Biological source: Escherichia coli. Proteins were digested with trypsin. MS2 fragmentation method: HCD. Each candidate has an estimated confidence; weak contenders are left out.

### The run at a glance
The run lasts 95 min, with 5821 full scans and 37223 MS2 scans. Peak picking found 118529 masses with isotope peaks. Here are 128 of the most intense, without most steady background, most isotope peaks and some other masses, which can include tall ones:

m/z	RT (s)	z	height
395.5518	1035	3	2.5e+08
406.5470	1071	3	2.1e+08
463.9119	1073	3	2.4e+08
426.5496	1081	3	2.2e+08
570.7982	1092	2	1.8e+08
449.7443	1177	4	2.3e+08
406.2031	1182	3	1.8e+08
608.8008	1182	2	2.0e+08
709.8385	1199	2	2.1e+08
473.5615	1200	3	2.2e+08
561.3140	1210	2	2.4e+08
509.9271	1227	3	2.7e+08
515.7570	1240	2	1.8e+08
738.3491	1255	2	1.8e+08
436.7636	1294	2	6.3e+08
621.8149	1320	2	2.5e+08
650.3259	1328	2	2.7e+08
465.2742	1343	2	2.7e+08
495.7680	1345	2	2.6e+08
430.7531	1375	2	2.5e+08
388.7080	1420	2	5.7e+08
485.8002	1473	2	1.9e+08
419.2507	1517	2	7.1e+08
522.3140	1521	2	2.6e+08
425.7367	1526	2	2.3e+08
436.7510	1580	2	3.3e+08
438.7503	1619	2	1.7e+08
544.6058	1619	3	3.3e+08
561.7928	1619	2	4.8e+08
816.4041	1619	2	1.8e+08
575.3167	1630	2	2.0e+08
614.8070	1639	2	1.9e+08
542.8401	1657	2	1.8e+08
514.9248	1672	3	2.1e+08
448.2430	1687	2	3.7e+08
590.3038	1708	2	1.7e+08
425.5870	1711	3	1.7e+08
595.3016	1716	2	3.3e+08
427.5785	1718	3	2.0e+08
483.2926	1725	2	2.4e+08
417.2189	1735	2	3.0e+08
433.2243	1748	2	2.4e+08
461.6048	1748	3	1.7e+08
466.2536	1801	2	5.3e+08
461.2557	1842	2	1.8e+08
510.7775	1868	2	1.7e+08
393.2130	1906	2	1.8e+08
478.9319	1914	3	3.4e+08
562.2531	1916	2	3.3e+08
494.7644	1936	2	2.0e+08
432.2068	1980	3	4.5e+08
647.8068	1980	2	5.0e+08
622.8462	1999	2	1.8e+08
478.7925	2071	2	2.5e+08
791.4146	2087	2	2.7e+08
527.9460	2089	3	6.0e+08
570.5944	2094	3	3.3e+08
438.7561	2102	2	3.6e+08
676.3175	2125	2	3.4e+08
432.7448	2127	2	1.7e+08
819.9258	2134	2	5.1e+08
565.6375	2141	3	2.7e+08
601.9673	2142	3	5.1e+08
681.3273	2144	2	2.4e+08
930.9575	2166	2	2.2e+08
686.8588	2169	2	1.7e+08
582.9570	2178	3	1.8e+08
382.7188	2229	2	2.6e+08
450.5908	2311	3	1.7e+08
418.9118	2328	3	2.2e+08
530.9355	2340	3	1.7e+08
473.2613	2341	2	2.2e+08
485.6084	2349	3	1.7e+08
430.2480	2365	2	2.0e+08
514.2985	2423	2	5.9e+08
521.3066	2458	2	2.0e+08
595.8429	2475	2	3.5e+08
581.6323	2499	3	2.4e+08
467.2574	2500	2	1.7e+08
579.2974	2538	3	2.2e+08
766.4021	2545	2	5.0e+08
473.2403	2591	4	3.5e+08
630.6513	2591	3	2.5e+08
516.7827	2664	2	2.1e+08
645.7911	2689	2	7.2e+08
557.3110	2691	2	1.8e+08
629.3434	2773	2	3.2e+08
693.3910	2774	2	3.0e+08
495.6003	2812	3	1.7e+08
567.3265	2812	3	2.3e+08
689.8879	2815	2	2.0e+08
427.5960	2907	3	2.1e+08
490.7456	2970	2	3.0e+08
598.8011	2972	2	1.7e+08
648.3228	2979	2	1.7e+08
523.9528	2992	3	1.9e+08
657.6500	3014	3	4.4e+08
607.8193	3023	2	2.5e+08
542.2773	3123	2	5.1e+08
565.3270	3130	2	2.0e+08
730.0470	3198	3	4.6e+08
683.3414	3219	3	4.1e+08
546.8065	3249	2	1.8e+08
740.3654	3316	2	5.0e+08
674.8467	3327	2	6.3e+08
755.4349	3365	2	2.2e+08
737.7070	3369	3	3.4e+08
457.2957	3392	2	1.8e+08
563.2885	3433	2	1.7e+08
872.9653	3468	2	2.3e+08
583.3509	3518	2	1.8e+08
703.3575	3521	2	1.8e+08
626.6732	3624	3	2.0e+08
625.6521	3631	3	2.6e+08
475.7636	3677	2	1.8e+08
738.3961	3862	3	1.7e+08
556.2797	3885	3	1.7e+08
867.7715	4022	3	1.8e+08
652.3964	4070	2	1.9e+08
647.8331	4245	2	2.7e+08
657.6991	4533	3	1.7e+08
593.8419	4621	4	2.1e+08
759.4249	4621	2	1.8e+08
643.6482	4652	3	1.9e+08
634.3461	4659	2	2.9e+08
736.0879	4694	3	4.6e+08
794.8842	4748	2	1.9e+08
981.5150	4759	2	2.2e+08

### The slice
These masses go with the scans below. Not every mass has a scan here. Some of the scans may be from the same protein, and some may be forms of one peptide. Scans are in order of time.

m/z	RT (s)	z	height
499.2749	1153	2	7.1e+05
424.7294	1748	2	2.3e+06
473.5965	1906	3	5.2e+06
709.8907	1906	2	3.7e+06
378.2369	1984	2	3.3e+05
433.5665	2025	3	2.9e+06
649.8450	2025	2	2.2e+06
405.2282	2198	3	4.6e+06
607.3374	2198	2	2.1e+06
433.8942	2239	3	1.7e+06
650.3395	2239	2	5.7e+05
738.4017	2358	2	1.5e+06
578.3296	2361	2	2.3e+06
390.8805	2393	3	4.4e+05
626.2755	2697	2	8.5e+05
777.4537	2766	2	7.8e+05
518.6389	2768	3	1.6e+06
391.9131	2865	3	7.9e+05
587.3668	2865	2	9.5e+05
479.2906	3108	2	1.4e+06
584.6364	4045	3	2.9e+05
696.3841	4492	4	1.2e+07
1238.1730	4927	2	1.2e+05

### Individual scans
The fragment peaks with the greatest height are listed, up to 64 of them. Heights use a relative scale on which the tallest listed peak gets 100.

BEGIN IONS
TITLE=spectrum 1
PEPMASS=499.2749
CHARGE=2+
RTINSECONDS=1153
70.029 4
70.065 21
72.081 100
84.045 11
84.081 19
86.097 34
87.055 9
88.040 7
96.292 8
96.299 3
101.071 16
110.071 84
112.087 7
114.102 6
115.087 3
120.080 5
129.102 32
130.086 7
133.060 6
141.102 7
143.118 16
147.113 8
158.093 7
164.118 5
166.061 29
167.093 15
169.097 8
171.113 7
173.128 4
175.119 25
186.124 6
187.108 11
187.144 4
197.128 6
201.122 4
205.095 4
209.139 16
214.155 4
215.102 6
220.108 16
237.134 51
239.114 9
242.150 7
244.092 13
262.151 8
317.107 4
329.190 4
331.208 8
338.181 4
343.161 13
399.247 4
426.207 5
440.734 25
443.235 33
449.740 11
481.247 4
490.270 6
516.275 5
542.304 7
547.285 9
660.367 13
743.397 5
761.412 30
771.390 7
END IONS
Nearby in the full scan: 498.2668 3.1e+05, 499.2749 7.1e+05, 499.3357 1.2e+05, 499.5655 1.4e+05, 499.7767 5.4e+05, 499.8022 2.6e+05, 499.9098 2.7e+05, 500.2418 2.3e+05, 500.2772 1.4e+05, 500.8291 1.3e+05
Annotated peaks:
m/z 175.119: y1 +R
m/z 331.208: y3 +GV
m/z 547.285: y5 +SE
m/z 660.367: y6 +L
m/z 761.412: y7 +T
m/z 449.740: y8^2 +H
m/z 237.134: b2 +VH
m/z 338.181: b3 +T
m/z 158.093: y1-NH3
m/z 743.397: y7-H2O
m/z 440.734: y8-H2O^2
m/z 209.139: a2
m/z 490.270: precursor-H2O^2
m/z 173.128: internal LS-CO
m/z 201.122: internal LS
m/z 239.114: internal HT
m/z 72.081: imm. V
m/z 84.045: imm. E-H2O
m/z 86.097: imm. L/I
m/z 110.071: imm. H
m/z 112.087: imm. R-NH3
Best candidate: VHTLSEGVR
Posterior probability: 99%
Alternative assignments: none close

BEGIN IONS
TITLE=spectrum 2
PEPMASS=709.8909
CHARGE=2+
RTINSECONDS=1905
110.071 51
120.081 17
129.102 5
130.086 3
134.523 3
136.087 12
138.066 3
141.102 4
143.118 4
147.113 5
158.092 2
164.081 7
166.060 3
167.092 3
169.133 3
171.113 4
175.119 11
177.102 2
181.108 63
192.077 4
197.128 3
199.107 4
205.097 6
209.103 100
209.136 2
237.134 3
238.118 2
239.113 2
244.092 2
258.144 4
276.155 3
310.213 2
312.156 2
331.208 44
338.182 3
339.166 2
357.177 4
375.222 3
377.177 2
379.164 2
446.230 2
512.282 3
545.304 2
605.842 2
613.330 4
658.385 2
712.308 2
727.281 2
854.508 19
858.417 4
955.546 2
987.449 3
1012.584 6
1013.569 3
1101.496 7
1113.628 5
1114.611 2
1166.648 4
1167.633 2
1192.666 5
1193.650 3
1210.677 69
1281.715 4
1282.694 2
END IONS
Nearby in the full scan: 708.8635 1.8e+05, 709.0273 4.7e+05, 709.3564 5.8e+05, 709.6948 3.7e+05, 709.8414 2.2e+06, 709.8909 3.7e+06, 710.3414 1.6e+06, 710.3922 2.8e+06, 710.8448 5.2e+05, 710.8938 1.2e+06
Annotated peaks:
m/z 175.119: y1 +R
m/z 331.208: y3 +GV
m/z 545.304: y5 +VD
m/z 658.385: y6 +L
m/z 854.508: y8 +PV
m/z 1012.584: y10 +GT
m/z 1113.628: y11 +T
m/z 1210.677: y12 +P
m/z 605.842: y12^2
m/z 1281.715: y13 +A
m/z 209.103: b2 +HA
m/z 158.092: y1-NH3
m/z 1192.666: y12-H2O
m/z 1193.650: y12-NH3
m/z 181.108: a2
m/z 169.133: internal PV-CO
m/z 171.113: internal PT-CO
m/z 197.128: internal PV
m/z 199.107: internal PT
m/z 310.213: internal PVL
m/z 357.177: internal PTGT
m/z 110.071: imm. H
Best candidate: HAPTGTPVLVDGVR
Posterior probability: 99%
Alternative assignments: none close
Probable co-eluting peptide: FGINENMTHVEK (2+), giving y1 147.113, b2 205.097, y2 276.155, y3 375.222, y4 512.282, y5 613.330, y7 858.417, y8 987.449, y9 1101.496

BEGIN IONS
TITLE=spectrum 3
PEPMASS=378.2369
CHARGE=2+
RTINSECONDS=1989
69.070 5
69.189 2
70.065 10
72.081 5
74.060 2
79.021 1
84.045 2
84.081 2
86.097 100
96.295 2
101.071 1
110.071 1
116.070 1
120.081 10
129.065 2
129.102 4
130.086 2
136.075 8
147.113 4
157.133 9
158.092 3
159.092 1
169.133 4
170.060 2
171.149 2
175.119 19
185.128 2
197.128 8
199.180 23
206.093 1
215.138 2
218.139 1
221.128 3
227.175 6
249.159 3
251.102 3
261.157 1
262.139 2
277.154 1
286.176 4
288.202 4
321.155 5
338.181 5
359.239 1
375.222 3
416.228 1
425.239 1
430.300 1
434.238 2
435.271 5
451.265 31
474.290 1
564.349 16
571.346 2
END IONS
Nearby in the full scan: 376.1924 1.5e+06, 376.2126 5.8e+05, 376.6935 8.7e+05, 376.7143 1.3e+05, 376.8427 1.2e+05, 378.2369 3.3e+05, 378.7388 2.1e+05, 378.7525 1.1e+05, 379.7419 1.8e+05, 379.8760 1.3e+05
Annotated peaks:
m/z 147.113: y1 +K
m/z 262.139: y2 +D
m/z 375.222: y3 +L
m/z 474.290: y4 +V
m/z 571.346: y5 +P
m/z 286.176: y5^2
m/z 185.128: b2 +AL
m/z 129.102: y1-H2O
m/z 130.086: y1-NH3
m/z 157.133: a2
m/z 169.133: internal PV-CO
m/z 197.128: internal PV
m/z 425.239: internal PVLD
m/z 70.065: imm. P
m/z 72.081: imm. V
m/z 84.081: imm. K-NH3
m/z 86.097: imm. L/I
Best candidate: ALPVLDK
Posterior probability: 98%
Alternative assignments: none close

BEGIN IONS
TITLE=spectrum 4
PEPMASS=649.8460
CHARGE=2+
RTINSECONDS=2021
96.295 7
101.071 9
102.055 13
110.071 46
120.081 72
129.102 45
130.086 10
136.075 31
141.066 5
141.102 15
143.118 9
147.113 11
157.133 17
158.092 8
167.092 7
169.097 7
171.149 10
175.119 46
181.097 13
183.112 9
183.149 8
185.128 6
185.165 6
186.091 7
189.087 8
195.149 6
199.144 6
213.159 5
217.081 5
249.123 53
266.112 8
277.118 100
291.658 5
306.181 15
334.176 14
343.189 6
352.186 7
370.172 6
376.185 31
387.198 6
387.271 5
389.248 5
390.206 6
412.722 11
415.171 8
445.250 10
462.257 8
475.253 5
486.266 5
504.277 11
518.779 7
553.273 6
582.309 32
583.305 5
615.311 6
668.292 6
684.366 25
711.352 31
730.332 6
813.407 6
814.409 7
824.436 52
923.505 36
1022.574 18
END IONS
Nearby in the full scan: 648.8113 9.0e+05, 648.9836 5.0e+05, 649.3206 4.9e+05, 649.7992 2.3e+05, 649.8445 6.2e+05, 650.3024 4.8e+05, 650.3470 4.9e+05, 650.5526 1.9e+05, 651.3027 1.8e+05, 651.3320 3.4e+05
Annotated peaks:
m/z 175.119: y1 +R
m/z 445.250: y4 +NGV
m/z 582.309: y5 +H
m/z 291.658: y5^2
m/z 711.352: y6 +E
m/z 824.436: y7 +L
m/z 412.722: y7^2
m/z 923.505: y8 +V
m/z 462.257: y8^2
m/z 1022.574: y9 +V
m/z 277.118: b2 +FE
m/z 376.185: b3 +V
m/z 475.253: b4 +V
m/z 158.092: y1-NH3
m/z 249.123: a2
m/z 171.149: internal VV-CO
m/z 185.165: internal VL-CO
m/z 199.144: internal VV
m/z 213.159: internal VL
m/z 102.055: imm. E
m/z 110.071: imm. H
m/z 120.081: imm. F
Best candidate: FEVVLEHNGVR
Posterior probability: 99%
Alternative assignments: none close

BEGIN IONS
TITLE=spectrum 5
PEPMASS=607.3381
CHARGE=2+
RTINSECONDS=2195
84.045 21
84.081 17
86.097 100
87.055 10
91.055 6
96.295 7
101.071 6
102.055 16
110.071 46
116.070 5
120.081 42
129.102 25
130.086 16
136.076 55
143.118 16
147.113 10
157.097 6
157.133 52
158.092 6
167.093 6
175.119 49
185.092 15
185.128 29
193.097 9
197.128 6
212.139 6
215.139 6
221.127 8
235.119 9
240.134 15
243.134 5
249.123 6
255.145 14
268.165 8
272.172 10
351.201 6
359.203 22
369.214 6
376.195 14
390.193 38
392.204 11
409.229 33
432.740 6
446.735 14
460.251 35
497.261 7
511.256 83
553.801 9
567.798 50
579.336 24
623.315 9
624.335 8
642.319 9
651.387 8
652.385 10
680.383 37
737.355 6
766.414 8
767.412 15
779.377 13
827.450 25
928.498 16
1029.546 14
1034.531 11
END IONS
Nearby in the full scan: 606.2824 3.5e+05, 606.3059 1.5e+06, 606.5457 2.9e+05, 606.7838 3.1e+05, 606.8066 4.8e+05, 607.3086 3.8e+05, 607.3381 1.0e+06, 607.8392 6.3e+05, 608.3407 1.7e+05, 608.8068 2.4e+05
Annotated peaks:
m/z 175.119: y1 +R
m/z 409.229: y3 +PH
m/z 579.336: y5 +GL
m/z 680.383: y6 +T
m/z 827.450: y7 +F
m/z 928.498: y8 +T
m/z 1029.546: y9 +T
m/z 185.128: b2 +AL
m/z 158.092: y1-NH3
m/z 392.204: y3-NH3
m/z 268.165: b3-H2O
m/z 369.214: b4-H2O
m/z 157.133: a2
m/z 197.128: internal LT-H2O
m/z 215.139: internal LT
m/z 221.127: internal TF-CO
m/z 235.119: internal PH
m/z 249.123: internal TF
m/z 86.097: imm. L/I
m/z 110.071: imm. H
m/z 120.081: imm. F
Best candidate: ALTTFTGLPHR
Posterior probability: 99%
Alternative assignments: none close

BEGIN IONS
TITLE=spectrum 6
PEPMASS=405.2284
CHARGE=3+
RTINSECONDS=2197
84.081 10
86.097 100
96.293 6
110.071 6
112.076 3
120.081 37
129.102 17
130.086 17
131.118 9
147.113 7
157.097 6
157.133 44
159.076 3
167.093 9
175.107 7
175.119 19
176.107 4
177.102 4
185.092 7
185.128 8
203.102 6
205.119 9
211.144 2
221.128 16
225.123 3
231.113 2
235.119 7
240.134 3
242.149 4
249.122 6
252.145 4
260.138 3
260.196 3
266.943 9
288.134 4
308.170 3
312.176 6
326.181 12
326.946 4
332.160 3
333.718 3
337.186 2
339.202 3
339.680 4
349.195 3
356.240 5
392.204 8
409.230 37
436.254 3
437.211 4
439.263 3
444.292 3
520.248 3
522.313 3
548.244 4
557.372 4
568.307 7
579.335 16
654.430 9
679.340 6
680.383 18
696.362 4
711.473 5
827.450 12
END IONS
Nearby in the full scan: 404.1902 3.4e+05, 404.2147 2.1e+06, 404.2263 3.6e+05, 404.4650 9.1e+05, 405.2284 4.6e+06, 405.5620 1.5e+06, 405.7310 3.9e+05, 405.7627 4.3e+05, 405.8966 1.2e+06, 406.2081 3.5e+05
The same neutral mass as scan 5, at another charge and at about the same time. Recurring here: that scan's b2, y1, y3, y5, y6 and y7.
Annotated peaks:
m/z 175.119: y1 +R
m/z 312.176: y2 +H
m/z 409.230: y3 +P
m/z 205.119: y3^2
m/z 522.313: y4 +L
m/z 579.335: y5 +G
m/z 680.383: y6 +T
m/z 827.450: y7 +F
m/z 185.128: b2 +AL
m/z 392.204: y3-NH3
m/z 157.133: a2
m/z 159.076: internal TG
m/z 175.107: internal TT-CO
m/z 185.092: internal TT-H2O
m/z 203.102: internal TT
m/z 211.144: internal LP
m/z 221.128: internal TF-CO
m/z 231.113: internal TF-H2O
m/z 235.119: internal PH
m/z 249.122: internal TF
m/z 86.097: imm. L/I
m/z 110.071: imm. H
m/z 120.081: imm. F
Best candidate: ALTTFTGLPHR
Posterior probability: 99%
Alternative assignments: none close

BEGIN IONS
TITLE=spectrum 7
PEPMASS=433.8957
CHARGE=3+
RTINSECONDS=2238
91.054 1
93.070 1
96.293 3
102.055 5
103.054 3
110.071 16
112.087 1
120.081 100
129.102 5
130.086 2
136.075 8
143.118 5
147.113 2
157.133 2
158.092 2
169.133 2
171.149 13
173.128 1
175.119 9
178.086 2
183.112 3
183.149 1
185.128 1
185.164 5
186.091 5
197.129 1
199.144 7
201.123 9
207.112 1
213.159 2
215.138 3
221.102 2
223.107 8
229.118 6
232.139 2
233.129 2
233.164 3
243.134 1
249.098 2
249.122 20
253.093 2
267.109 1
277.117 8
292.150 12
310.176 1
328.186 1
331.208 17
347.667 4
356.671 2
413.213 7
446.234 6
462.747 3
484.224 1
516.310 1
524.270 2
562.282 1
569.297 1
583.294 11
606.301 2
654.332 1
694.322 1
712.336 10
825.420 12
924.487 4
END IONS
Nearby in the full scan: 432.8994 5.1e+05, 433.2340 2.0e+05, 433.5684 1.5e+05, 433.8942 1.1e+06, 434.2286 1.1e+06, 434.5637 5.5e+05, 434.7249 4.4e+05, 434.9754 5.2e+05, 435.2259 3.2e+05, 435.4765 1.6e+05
Compared with scan 4, this peptide measures about 0.99 Da heavier. Shared peaks include that scan's b2 and y1. Shifted by that mass, divided by the ion's charge: that scan's y4 to 446.234, y5 to 583.294, y5^2 to 292.150, y6 to 712.336, y7 to 825.420.
Annotated peaks:
m/z 175.119: y1 +R
m/z 331.208: y3 +GV
m/z 446.234: y4 +N[Deamidated]
m/z 583.294: y5 +H
m/z 292.150: y5^2
m/z 712.336: y6 +E
m/z 356.671: y6^2
m/z 825.420: y7 +L
m/z 413.213: y7^2
m/z 924.487: y8 +V
m/z 462.747: y8^2
m/z 277.117: b2 +FE
m/z 158.092: y1-NH3
m/z 694.322: y6-H2O
m/z 347.667: y6-H2O^2
m/z 249.122: a2
m/z 171.149: internal VV-CO
m/z 185.164: internal VL-CO
m/z 199.144: internal VV
m/z 201.123: internal EV-CO
m/z 213.159: internal VL
m/z 215.138: internal LE-CO
m/z 229.118: internal EV
m/z 243.134: internal LE
m/z 249.098: internal EH-H2O
m/z 253.093: internal HN[Deamidated]
m/z 267.109: internal EH
m/z 310.176: internal EVV-H2O
m/z 328.186: internal EVV
m/z 102.055: imm. E
m/z 110.071: imm. H
m/z 112.087: imm. R-NH3
m/z 120.081: imm. F
Best candidate: FEVVLEHN[Deamidated]GVR
Posterior probability: 99%
Alternative assignments: none close

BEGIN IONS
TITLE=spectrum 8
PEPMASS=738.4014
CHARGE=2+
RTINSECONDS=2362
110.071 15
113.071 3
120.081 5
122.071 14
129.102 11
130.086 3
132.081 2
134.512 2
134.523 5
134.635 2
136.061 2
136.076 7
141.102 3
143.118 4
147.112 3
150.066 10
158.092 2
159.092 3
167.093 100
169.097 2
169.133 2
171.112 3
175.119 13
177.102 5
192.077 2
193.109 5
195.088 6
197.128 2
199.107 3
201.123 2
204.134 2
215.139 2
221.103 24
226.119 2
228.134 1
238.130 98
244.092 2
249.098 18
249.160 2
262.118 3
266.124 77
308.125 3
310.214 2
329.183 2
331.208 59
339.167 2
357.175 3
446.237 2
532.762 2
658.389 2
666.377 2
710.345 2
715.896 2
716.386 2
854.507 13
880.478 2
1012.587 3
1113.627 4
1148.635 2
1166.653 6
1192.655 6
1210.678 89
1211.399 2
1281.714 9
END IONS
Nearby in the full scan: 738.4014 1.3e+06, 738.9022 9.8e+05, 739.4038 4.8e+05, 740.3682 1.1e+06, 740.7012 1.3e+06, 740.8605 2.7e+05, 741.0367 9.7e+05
Compared with scan 2, the neutral mass is about 57.02 Da heavier. The peaks in common include that scan's y1, y3, y6, y8, y10, y11, y12 and y13. Moved by the same mass: scan 2's b2 to 266.124.
Annotated peaks:
m/z 175.119: y1 +R
m/z 331.208: y3 +GV
m/z 446.237: y4 +D
m/z 658.389: y6 +LV
m/z 854.507: y8 +PV
m/z 1012.587: y10 +GT
m/z 1113.627: y11 +T
m/z 1210.678: y12 +P
m/z 1281.714: y13 +A
m/z 195.088: b1 +[Carbamidomethyl]-H
m/z 266.124: b2 +A
m/z 158.092: y1-NH3
m/z 1192.655: y12-H2O
m/z 167.093: a1
m/z 238.130: a2
m/z 141.102: internal AP-CO
m/z 169.097: internal AP
m/z 169.133: internal PV-CO
m/z 171.112: internal PT-CO
m/z 197.128: internal PV
m/z 199.107: internal PT
m/z 310.214: internal PVL
m/z 357.175: internal PTGT
m/z 110.071: imm. H
Best candidate: [Carbamidomethyl]-HAPTGTPVLVDGVR
Posterior probability: 55%
Alternative assignments: H[Carbamidomethyl]APTGTPVLVDGVR (35%)

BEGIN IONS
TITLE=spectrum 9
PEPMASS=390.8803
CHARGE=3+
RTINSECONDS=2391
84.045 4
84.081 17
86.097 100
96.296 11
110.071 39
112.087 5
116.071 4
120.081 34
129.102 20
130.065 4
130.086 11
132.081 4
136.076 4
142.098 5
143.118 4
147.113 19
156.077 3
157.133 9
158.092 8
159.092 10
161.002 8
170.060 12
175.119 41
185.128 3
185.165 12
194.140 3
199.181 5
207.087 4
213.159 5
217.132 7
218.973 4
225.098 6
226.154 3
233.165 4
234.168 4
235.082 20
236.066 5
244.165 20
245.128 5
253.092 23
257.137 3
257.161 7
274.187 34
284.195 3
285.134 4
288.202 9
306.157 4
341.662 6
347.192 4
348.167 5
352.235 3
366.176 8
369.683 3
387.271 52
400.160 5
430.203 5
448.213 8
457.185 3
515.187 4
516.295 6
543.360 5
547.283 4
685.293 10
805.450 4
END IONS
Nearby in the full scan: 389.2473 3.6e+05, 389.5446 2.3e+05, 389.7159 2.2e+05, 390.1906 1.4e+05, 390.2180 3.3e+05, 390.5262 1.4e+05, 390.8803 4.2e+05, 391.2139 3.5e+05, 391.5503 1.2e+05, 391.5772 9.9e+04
Annotated peaks:
m/z 175.119: y1 +R
m/z 274.187: y2 +V
m/z 387.271: y3 +L
m/z 194.140: y3^2
m/z 543.360: y5 +GV
m/z 805.450: y7 +FD
m/z 366.176: b3 +LDH
m/z 685.293: b6 +FDG
m/z 158.092: y1-NH3
m/z 257.161: y2-NH3
m/z 348.167: b3-H2O
m/z 185.165: internal VL-CO
m/z 213.159: internal VL
m/z 225.098: internal DH-CO
m/z 253.092: internal DH
m/z 257.137: internal HF-CO
m/z 285.134: internal HF
m/z 400.160: internal DHF
m/z 457.185: internal HFDG
m/z 515.187: internal DHFD
m/z 86.097: imm. L/I
m/z 110.071: imm. H
m/z 112.087: imm. R-NH3
m/z 120.081: imm. F
Best candidate: LDHFDGVLVR
Posterior probability: 99%
Alternative assignments: none close

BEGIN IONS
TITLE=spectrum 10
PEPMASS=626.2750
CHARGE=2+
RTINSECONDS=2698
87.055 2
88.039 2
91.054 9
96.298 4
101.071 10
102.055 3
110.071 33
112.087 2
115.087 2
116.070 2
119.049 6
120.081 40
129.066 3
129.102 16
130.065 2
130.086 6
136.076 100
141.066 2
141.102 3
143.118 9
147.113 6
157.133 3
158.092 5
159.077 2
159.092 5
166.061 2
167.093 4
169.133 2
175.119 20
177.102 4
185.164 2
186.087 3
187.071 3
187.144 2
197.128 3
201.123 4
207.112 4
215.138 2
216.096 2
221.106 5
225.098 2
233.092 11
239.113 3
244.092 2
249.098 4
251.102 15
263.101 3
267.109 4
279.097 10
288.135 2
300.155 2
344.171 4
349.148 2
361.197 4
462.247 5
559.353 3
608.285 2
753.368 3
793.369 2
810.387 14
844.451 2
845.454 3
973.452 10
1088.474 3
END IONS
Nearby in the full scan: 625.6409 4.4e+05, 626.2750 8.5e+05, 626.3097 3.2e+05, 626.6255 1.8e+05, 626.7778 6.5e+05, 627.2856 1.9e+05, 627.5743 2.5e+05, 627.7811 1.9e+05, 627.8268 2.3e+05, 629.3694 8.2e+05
Annotated peaks:
m/z 175.119: y1 +R
m/z 361.197: y2 +W
m/z 462.247: y3 +T
m/z 753.368: y5 +QY
m/z 810.387: y6 +G
m/z 973.452: y7 +Y
m/z 1088.474: y8 +D
m/z 279.097: b2 +YD
m/z 158.092: y1-NH3
m/z 344.171: y2-NH3
m/z 608.285: y4-NH3
m/z 793.369: y6-NH3
m/z 251.102: a2
m/z 186.087: internal GQ
m/z 288.135: internal TW
m/z 349.148: internal YGQ
m/z 88.039: imm. D
m/z 101.071: imm. Q
m/z 112.087: imm. R-NH3
m/z 136.076: imm. Y
m/z 159.092: imm. W
Best candidate: YDYGQYTWR
Posterior probability: 99%
Alternative assignments: none close

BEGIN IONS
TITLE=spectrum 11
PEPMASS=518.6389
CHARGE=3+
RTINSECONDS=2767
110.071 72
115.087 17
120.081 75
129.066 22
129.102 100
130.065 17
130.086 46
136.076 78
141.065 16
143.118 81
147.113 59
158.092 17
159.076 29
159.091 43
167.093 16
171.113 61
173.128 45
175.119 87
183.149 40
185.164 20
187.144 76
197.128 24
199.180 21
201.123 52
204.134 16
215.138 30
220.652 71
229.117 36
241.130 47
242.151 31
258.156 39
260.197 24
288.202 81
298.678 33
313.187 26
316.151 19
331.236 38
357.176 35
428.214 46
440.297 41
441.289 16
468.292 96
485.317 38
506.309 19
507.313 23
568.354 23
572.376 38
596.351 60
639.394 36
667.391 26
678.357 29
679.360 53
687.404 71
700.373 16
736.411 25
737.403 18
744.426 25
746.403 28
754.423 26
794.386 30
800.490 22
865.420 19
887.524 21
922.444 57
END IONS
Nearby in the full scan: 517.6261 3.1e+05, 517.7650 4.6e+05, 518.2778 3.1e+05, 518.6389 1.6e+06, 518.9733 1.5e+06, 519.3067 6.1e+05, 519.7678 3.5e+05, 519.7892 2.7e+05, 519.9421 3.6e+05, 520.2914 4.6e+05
Annotated peaks:
m/z 147.113: y1 +K
m/z 260.197: y2 +L
m/z 331.236: y3 +A
m/z 572.376: y5 +LQ
m/z 687.404: y6 +D
m/z 800.490: y7 +L
m/z 887.524: y8 +S
m/z 258.156: b2 +TR
m/z 468.292: b4 +PI
m/z 596.351: b5 +Q
m/z 298.678: b5^2
m/z 667.391: b6 +A
m/z 754.423: b7 +S
m/z 129.102: y1-H2O
m/z 130.086: y1-NH3
m/z 241.130: b2-NH3
m/z 736.411: b7-H2O
m/z 440.297: a4
m/z 568.354: a5
m/z 639.394: a6
m/z 313.187: internal IQA
m/z 316.151: internal SLD
m/z 357.176: internal DLQ
m/z 428.214: internal DLQA
Best candidate: TRPIQASLDLQALK
Posterior probability: 99%
Alternative assignments: none close

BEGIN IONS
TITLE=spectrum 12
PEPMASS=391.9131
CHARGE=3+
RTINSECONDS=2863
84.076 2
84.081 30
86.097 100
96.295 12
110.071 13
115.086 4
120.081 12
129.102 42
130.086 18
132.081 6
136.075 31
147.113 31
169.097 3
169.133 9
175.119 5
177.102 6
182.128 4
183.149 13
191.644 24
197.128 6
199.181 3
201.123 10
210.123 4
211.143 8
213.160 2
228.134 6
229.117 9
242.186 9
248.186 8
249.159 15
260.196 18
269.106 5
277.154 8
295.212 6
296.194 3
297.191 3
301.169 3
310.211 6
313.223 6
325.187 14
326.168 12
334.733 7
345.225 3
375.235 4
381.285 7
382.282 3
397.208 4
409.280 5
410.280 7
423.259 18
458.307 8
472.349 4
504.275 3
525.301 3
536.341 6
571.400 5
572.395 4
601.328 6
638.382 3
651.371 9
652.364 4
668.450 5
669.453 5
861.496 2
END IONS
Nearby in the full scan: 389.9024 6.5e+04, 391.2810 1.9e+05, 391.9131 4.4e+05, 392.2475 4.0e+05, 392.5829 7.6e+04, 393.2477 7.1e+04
Annotated peaks:
m/z 147.113: y1 +K
m/z 260.196: y2 +L
m/z 423.259: y3 +Y
m/z 536.341: y4 +I
m/z 651.371: y5 +D
m/z 861.496: y7 +PL
m/z 242.186: b2 +LK
m/z 313.223: b3 +A
m/z 410.280: b4 +P
m/z 638.382: b6 +LD
m/z 129.102: y1-H2O
m/z 130.086: y1-NH3
m/z 295.212: b3-H2O
m/z 296.194: b3-NH3
m/z 197.128: b4-NH3^2
m/z 382.282: a4
m/z 169.097: internal AP
m/z 183.149: internal PL-CO
m/z 201.123: internal LD-CO
m/z 211.143: internal PL
m/z 229.117: internal LD
m/z 249.159: internal IY-CO
m/z 277.154: internal IY
m/z 297.191: internal KAP
m/z 326.168: internal PLD
m/z 397.208: internal APLD
m/z 84.081: imm. K-NH3
m/z 86.097: imm. L/I
m/z 136.075: imm. Y
Best candidate: LKAPLDIYLK
Posterior probability: 99%
Alternative assignments: none close

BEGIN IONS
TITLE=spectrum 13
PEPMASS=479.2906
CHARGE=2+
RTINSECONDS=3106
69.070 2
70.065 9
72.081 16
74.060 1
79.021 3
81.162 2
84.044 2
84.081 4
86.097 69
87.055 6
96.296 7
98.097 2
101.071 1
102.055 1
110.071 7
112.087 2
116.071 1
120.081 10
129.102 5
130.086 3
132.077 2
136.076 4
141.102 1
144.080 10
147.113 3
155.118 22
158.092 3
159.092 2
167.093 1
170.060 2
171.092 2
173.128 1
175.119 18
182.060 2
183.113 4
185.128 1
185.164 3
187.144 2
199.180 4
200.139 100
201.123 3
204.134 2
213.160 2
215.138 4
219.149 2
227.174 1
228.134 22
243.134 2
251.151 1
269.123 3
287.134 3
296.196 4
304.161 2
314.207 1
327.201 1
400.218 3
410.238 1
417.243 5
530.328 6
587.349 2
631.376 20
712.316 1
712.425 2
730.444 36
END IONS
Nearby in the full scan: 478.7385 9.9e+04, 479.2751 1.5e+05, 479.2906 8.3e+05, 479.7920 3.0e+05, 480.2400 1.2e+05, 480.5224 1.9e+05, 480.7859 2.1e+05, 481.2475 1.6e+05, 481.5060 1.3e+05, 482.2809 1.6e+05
Annotated peaks:
m/z 175.119: y1 +R
m/z 304.161: y2 +E
m/z 417.243: y3 +L
m/z 530.328: y4 +L
m/z 631.376: y5 +T
m/z 730.444: y6 +V
m/z 228.134: b2 +[Carbamidomethyl]-GI
m/z 327.201: b3 +V
m/z 158.092: y1-NH3
m/z 287.134: y2-NH3
m/z 400.218: y3-NH3
m/z 410.238: b4-H2O
m/z 87.055: a1
m/z 200.139: a2
m/z 173.128: internal VT-CO
m/z 183.113: internal VT-H2O
m/z 185.164: internal IV-CO
m/z 187.144: internal TL-CO
m/z 199.180: internal LL-CO
m/z 201.123: internal VT
m/z 213.160: internal IV
m/z 215.138: internal TL
m/z 227.174: internal LL
m/z 243.134: internal LE
m/z 296.196: internal IVT-H2O
m/z 314.207: internal IVT
m/z 72.081: imm. V
m/z 74.060: imm. T
m/z 84.044: imm. E-H2O
m/z 86.097: imm. L/I
m/z 102.055: imm. E
m/z 112.087: imm. R-NH3
Best candidate: [Carbamidomethyl]-GIVTLLER
Posterior probability: 70%
Alternative assignments: none close

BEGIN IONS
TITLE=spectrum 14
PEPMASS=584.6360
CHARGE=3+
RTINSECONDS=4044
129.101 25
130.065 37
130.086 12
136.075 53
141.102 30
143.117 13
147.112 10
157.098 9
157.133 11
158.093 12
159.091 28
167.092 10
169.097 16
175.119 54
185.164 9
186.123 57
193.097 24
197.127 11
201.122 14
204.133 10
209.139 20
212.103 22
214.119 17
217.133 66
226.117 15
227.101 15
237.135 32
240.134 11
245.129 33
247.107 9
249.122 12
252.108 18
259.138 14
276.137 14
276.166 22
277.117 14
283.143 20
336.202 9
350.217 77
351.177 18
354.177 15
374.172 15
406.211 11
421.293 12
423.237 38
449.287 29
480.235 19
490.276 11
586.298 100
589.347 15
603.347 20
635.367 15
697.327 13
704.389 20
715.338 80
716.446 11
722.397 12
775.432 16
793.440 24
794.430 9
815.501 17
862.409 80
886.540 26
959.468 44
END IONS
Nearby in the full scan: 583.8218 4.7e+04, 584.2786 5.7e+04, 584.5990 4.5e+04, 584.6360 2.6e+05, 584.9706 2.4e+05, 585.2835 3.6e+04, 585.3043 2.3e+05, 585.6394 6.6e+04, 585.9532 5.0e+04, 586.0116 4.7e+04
Annotated peaks:
m/z 175.119: y1 +R
m/z 276.166: y2 +T
m/z 423.237: y3 +F
m/z 586.298: y4 +Y
m/z 715.338: y5 +E
m/z 862.409: y6 +F
m/z 959.468: y7 +P
m/z 480.235: y7^2
m/z 350.217: b3 +LVH
m/z 449.287: b4 +V
m/z 635.367: b5 +W
m/z 722.397: b6 +S
m/z 793.440: b7 +A
m/z 158.093: y1-NH3
m/z 259.138: y2-NH3
m/z 406.211: y3-NH3
m/z 697.327: y5-H2O
m/z 704.389: b6-H2O
m/z 775.432: b7-H2O
m/z 185.164: a2
m/z 421.293: a4
m/z 141.102: internal AP-CO
m/z 169.097: internal AP
m/z 209.139: internal VH-CO
m/z 217.133: internal PF-CO
m/z 237.135: internal VH
m/z 245.129: internal PF
m/z 249.122: internal FT
m/z 277.117: internal FE
m/z 336.202: internal VHV
m/z 374.172: internal PFE
m/z 136.075: imm. Y
m/z 159.091: imm. W
Best candidate: LVHVWSAPFEYFTR
Posterior probability: 99%
Alternative assignments: none close

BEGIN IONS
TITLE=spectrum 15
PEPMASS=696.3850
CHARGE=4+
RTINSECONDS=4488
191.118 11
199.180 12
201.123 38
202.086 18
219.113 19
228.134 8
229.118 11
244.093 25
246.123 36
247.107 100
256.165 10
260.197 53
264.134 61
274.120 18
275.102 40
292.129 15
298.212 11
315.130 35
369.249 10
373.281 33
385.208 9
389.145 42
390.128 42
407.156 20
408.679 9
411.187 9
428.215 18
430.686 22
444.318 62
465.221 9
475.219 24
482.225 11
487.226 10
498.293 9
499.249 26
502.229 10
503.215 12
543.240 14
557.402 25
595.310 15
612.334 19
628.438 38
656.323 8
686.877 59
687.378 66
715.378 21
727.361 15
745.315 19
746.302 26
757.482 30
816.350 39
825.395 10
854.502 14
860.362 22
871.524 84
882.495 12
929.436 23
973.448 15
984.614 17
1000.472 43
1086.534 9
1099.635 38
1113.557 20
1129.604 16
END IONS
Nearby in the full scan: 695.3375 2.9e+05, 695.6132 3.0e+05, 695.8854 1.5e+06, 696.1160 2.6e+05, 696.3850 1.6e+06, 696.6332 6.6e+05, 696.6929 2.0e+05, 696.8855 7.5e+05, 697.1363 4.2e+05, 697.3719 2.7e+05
Annotated peaks:
m/z 260.197: y2 +IK
m/z 715.378: y6
m/z 1129.604: y10
m/z 860.362: b7
m/z 430.686: b7^2
m/z 973.448: b8 +L
m/z 487.226: b8^2
m/z 1086.534: b9 +L
Best candidate: [Carbamidomethyl]-HHVENADLLIVAVGKPGFIPGDWIK
Posterior probability: 20%
Alternative assignments: HH[Carbamidomethyl]VENADLLIVAVGKPGFIPGDWIK (10%); H[Carbamidomethyl]HVENADLLIVAVGKPGFIPGDWIK (10%)

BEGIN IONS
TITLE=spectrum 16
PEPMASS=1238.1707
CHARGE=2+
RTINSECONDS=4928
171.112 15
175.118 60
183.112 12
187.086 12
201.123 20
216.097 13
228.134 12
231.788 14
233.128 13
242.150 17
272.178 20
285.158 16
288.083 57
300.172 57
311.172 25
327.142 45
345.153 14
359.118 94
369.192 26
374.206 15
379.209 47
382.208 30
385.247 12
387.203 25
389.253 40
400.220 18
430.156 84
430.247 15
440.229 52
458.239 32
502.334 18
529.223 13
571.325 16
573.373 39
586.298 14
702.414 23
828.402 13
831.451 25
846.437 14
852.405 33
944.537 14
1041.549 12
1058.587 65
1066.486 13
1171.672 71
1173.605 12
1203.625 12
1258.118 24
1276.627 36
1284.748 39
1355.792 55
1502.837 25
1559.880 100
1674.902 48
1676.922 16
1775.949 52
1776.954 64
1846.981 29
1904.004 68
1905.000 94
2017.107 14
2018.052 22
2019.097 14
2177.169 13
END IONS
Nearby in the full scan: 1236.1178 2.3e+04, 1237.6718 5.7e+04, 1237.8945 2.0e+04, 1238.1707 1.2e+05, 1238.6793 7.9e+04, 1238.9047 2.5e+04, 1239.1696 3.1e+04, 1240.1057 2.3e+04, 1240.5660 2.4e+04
Annotated peaks:
m/z 175.118: y1 +R
m/z 389.253: y3 +TL
m/z 502.334: y4 +I
m/z 573.373: y5 +A
m/z 702.414: y6 +E
m/z 831.451: y7 +E
m/z 944.537: y8 +L
m/z 1058.587: y9 +N
m/z 1171.672: y10 +L
m/z 1284.748: y11 +L
m/z 1355.792: y12 +A
m/z 1502.837: y13 +F
m/z 1559.880: y14 +G
m/z 1674.902: y15 +D
m/z 1775.949: y16 +T
m/z 1846.981: y17 +A
m/z 1904.004: y18 +G
m/z 2017.107: y19 +L
m/z 300.172: b2 +IW
m/z 387.203: b3 +S
m/z 458.239: b4 +A
m/z 571.325: b5 +L
m/z 1041.549: y9-NH3
m/z 369.192: b3-H2O
m/z 440.229: b4-H2O
m/z 272.178: a2
m/z 430.247: a4
m/z 171.112: internal LG
m/z 228.134: internal LN
m/z 242.150: internal ALG
m/z 327.142: internal WSA-H2O
m/z 345.153: internal WSA
m/z 1776.954: y16 iso1
m/z 1905.000: y18 iso1
Best candidate: IWSALGATDGFALLNLEEAITLR with an M+1 precursor
Posterior probability: 50%
Alternative assignments: IWSAIGATDGFALLNLEEAITLR with an M+1 precursor (50%)

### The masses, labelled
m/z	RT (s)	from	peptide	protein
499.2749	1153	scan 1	VHTLSEGVR	dgcQ
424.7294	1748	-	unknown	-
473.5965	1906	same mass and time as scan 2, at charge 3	HAPTGTPVLVDGVR	dadX
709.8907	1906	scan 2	HAPTGTPVLVDGVR	dadX
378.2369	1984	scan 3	ALPVLDK	ispA
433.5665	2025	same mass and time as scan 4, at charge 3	FEVVLEHNGVR	murD
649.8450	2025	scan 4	FEVVLEHNGVR	murD
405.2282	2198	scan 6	ALTTFTGLPHR	murD
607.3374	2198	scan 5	ALTTFTGLPHR	murD
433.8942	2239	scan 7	FEVVLEHN[Deamidated]GVR	murD
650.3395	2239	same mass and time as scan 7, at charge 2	FEVVLEHN[Deamidated]GVR	murD
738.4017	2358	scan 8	[Carbamidomethyl]-HAPTGTPVLVDGVR (site uncertain)	dadX
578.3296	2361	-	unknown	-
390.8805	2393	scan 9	LDHFDGVLVR	dgcQ
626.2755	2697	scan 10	YDYGQYTWR	narV (or a close relative)
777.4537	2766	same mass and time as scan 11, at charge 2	TRPIQASLDLQALK	dadX
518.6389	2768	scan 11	TRPIQASLDLQALK	dadX
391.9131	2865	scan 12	LKAPLDIYLK	dadX
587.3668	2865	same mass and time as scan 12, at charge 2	LKAPLDIYLK	dadX
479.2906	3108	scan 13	[Carbamidomethyl]-GIVTLLER (uncertain)	folD, if the peptide is right
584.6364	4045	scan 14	LVHVWSAPFEYFTR	narV
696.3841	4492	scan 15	[Carbamidomethyl]-HHVENADLLIVAVGKPGFIPGDWIK (only a guess)	folD, if the peptide is right
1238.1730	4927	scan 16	IWSALGATDGFALLNLEEAITLR with an M+1 precursor (I or L uncertain)	dadX

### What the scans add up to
- Scans 1 and 9: 2 peptides of Probable diguanylate cyclase DgcQ (dgcQ, Q8XB92). These scans cover residues 334-352 of its 564 residues.
- Scans 2, 8, 11, 12 and 16: 4 peptides of Alanine racemase, catabolic (dadX, Q8X4I9). These scans cover residues 2-15, 46-68, 114-123 and 279-292 of its 356 residues.
- Scans 4, 5, 6 and 7: 2 peptides of UDP-N-acetylmuramoylalanine--D-glutamate ligase (murD, Q8X9Y9). These scans cover residues 293-314 of its 438 residues.
- Scans 10 and 14: 2 peptides of Respiratory nitrate reductase 2 gamma chain (narV, P0AF33). These scans cover residues 29-37 and 204-217 of its 226 residues. 1 of the peptides could also come from a close relative.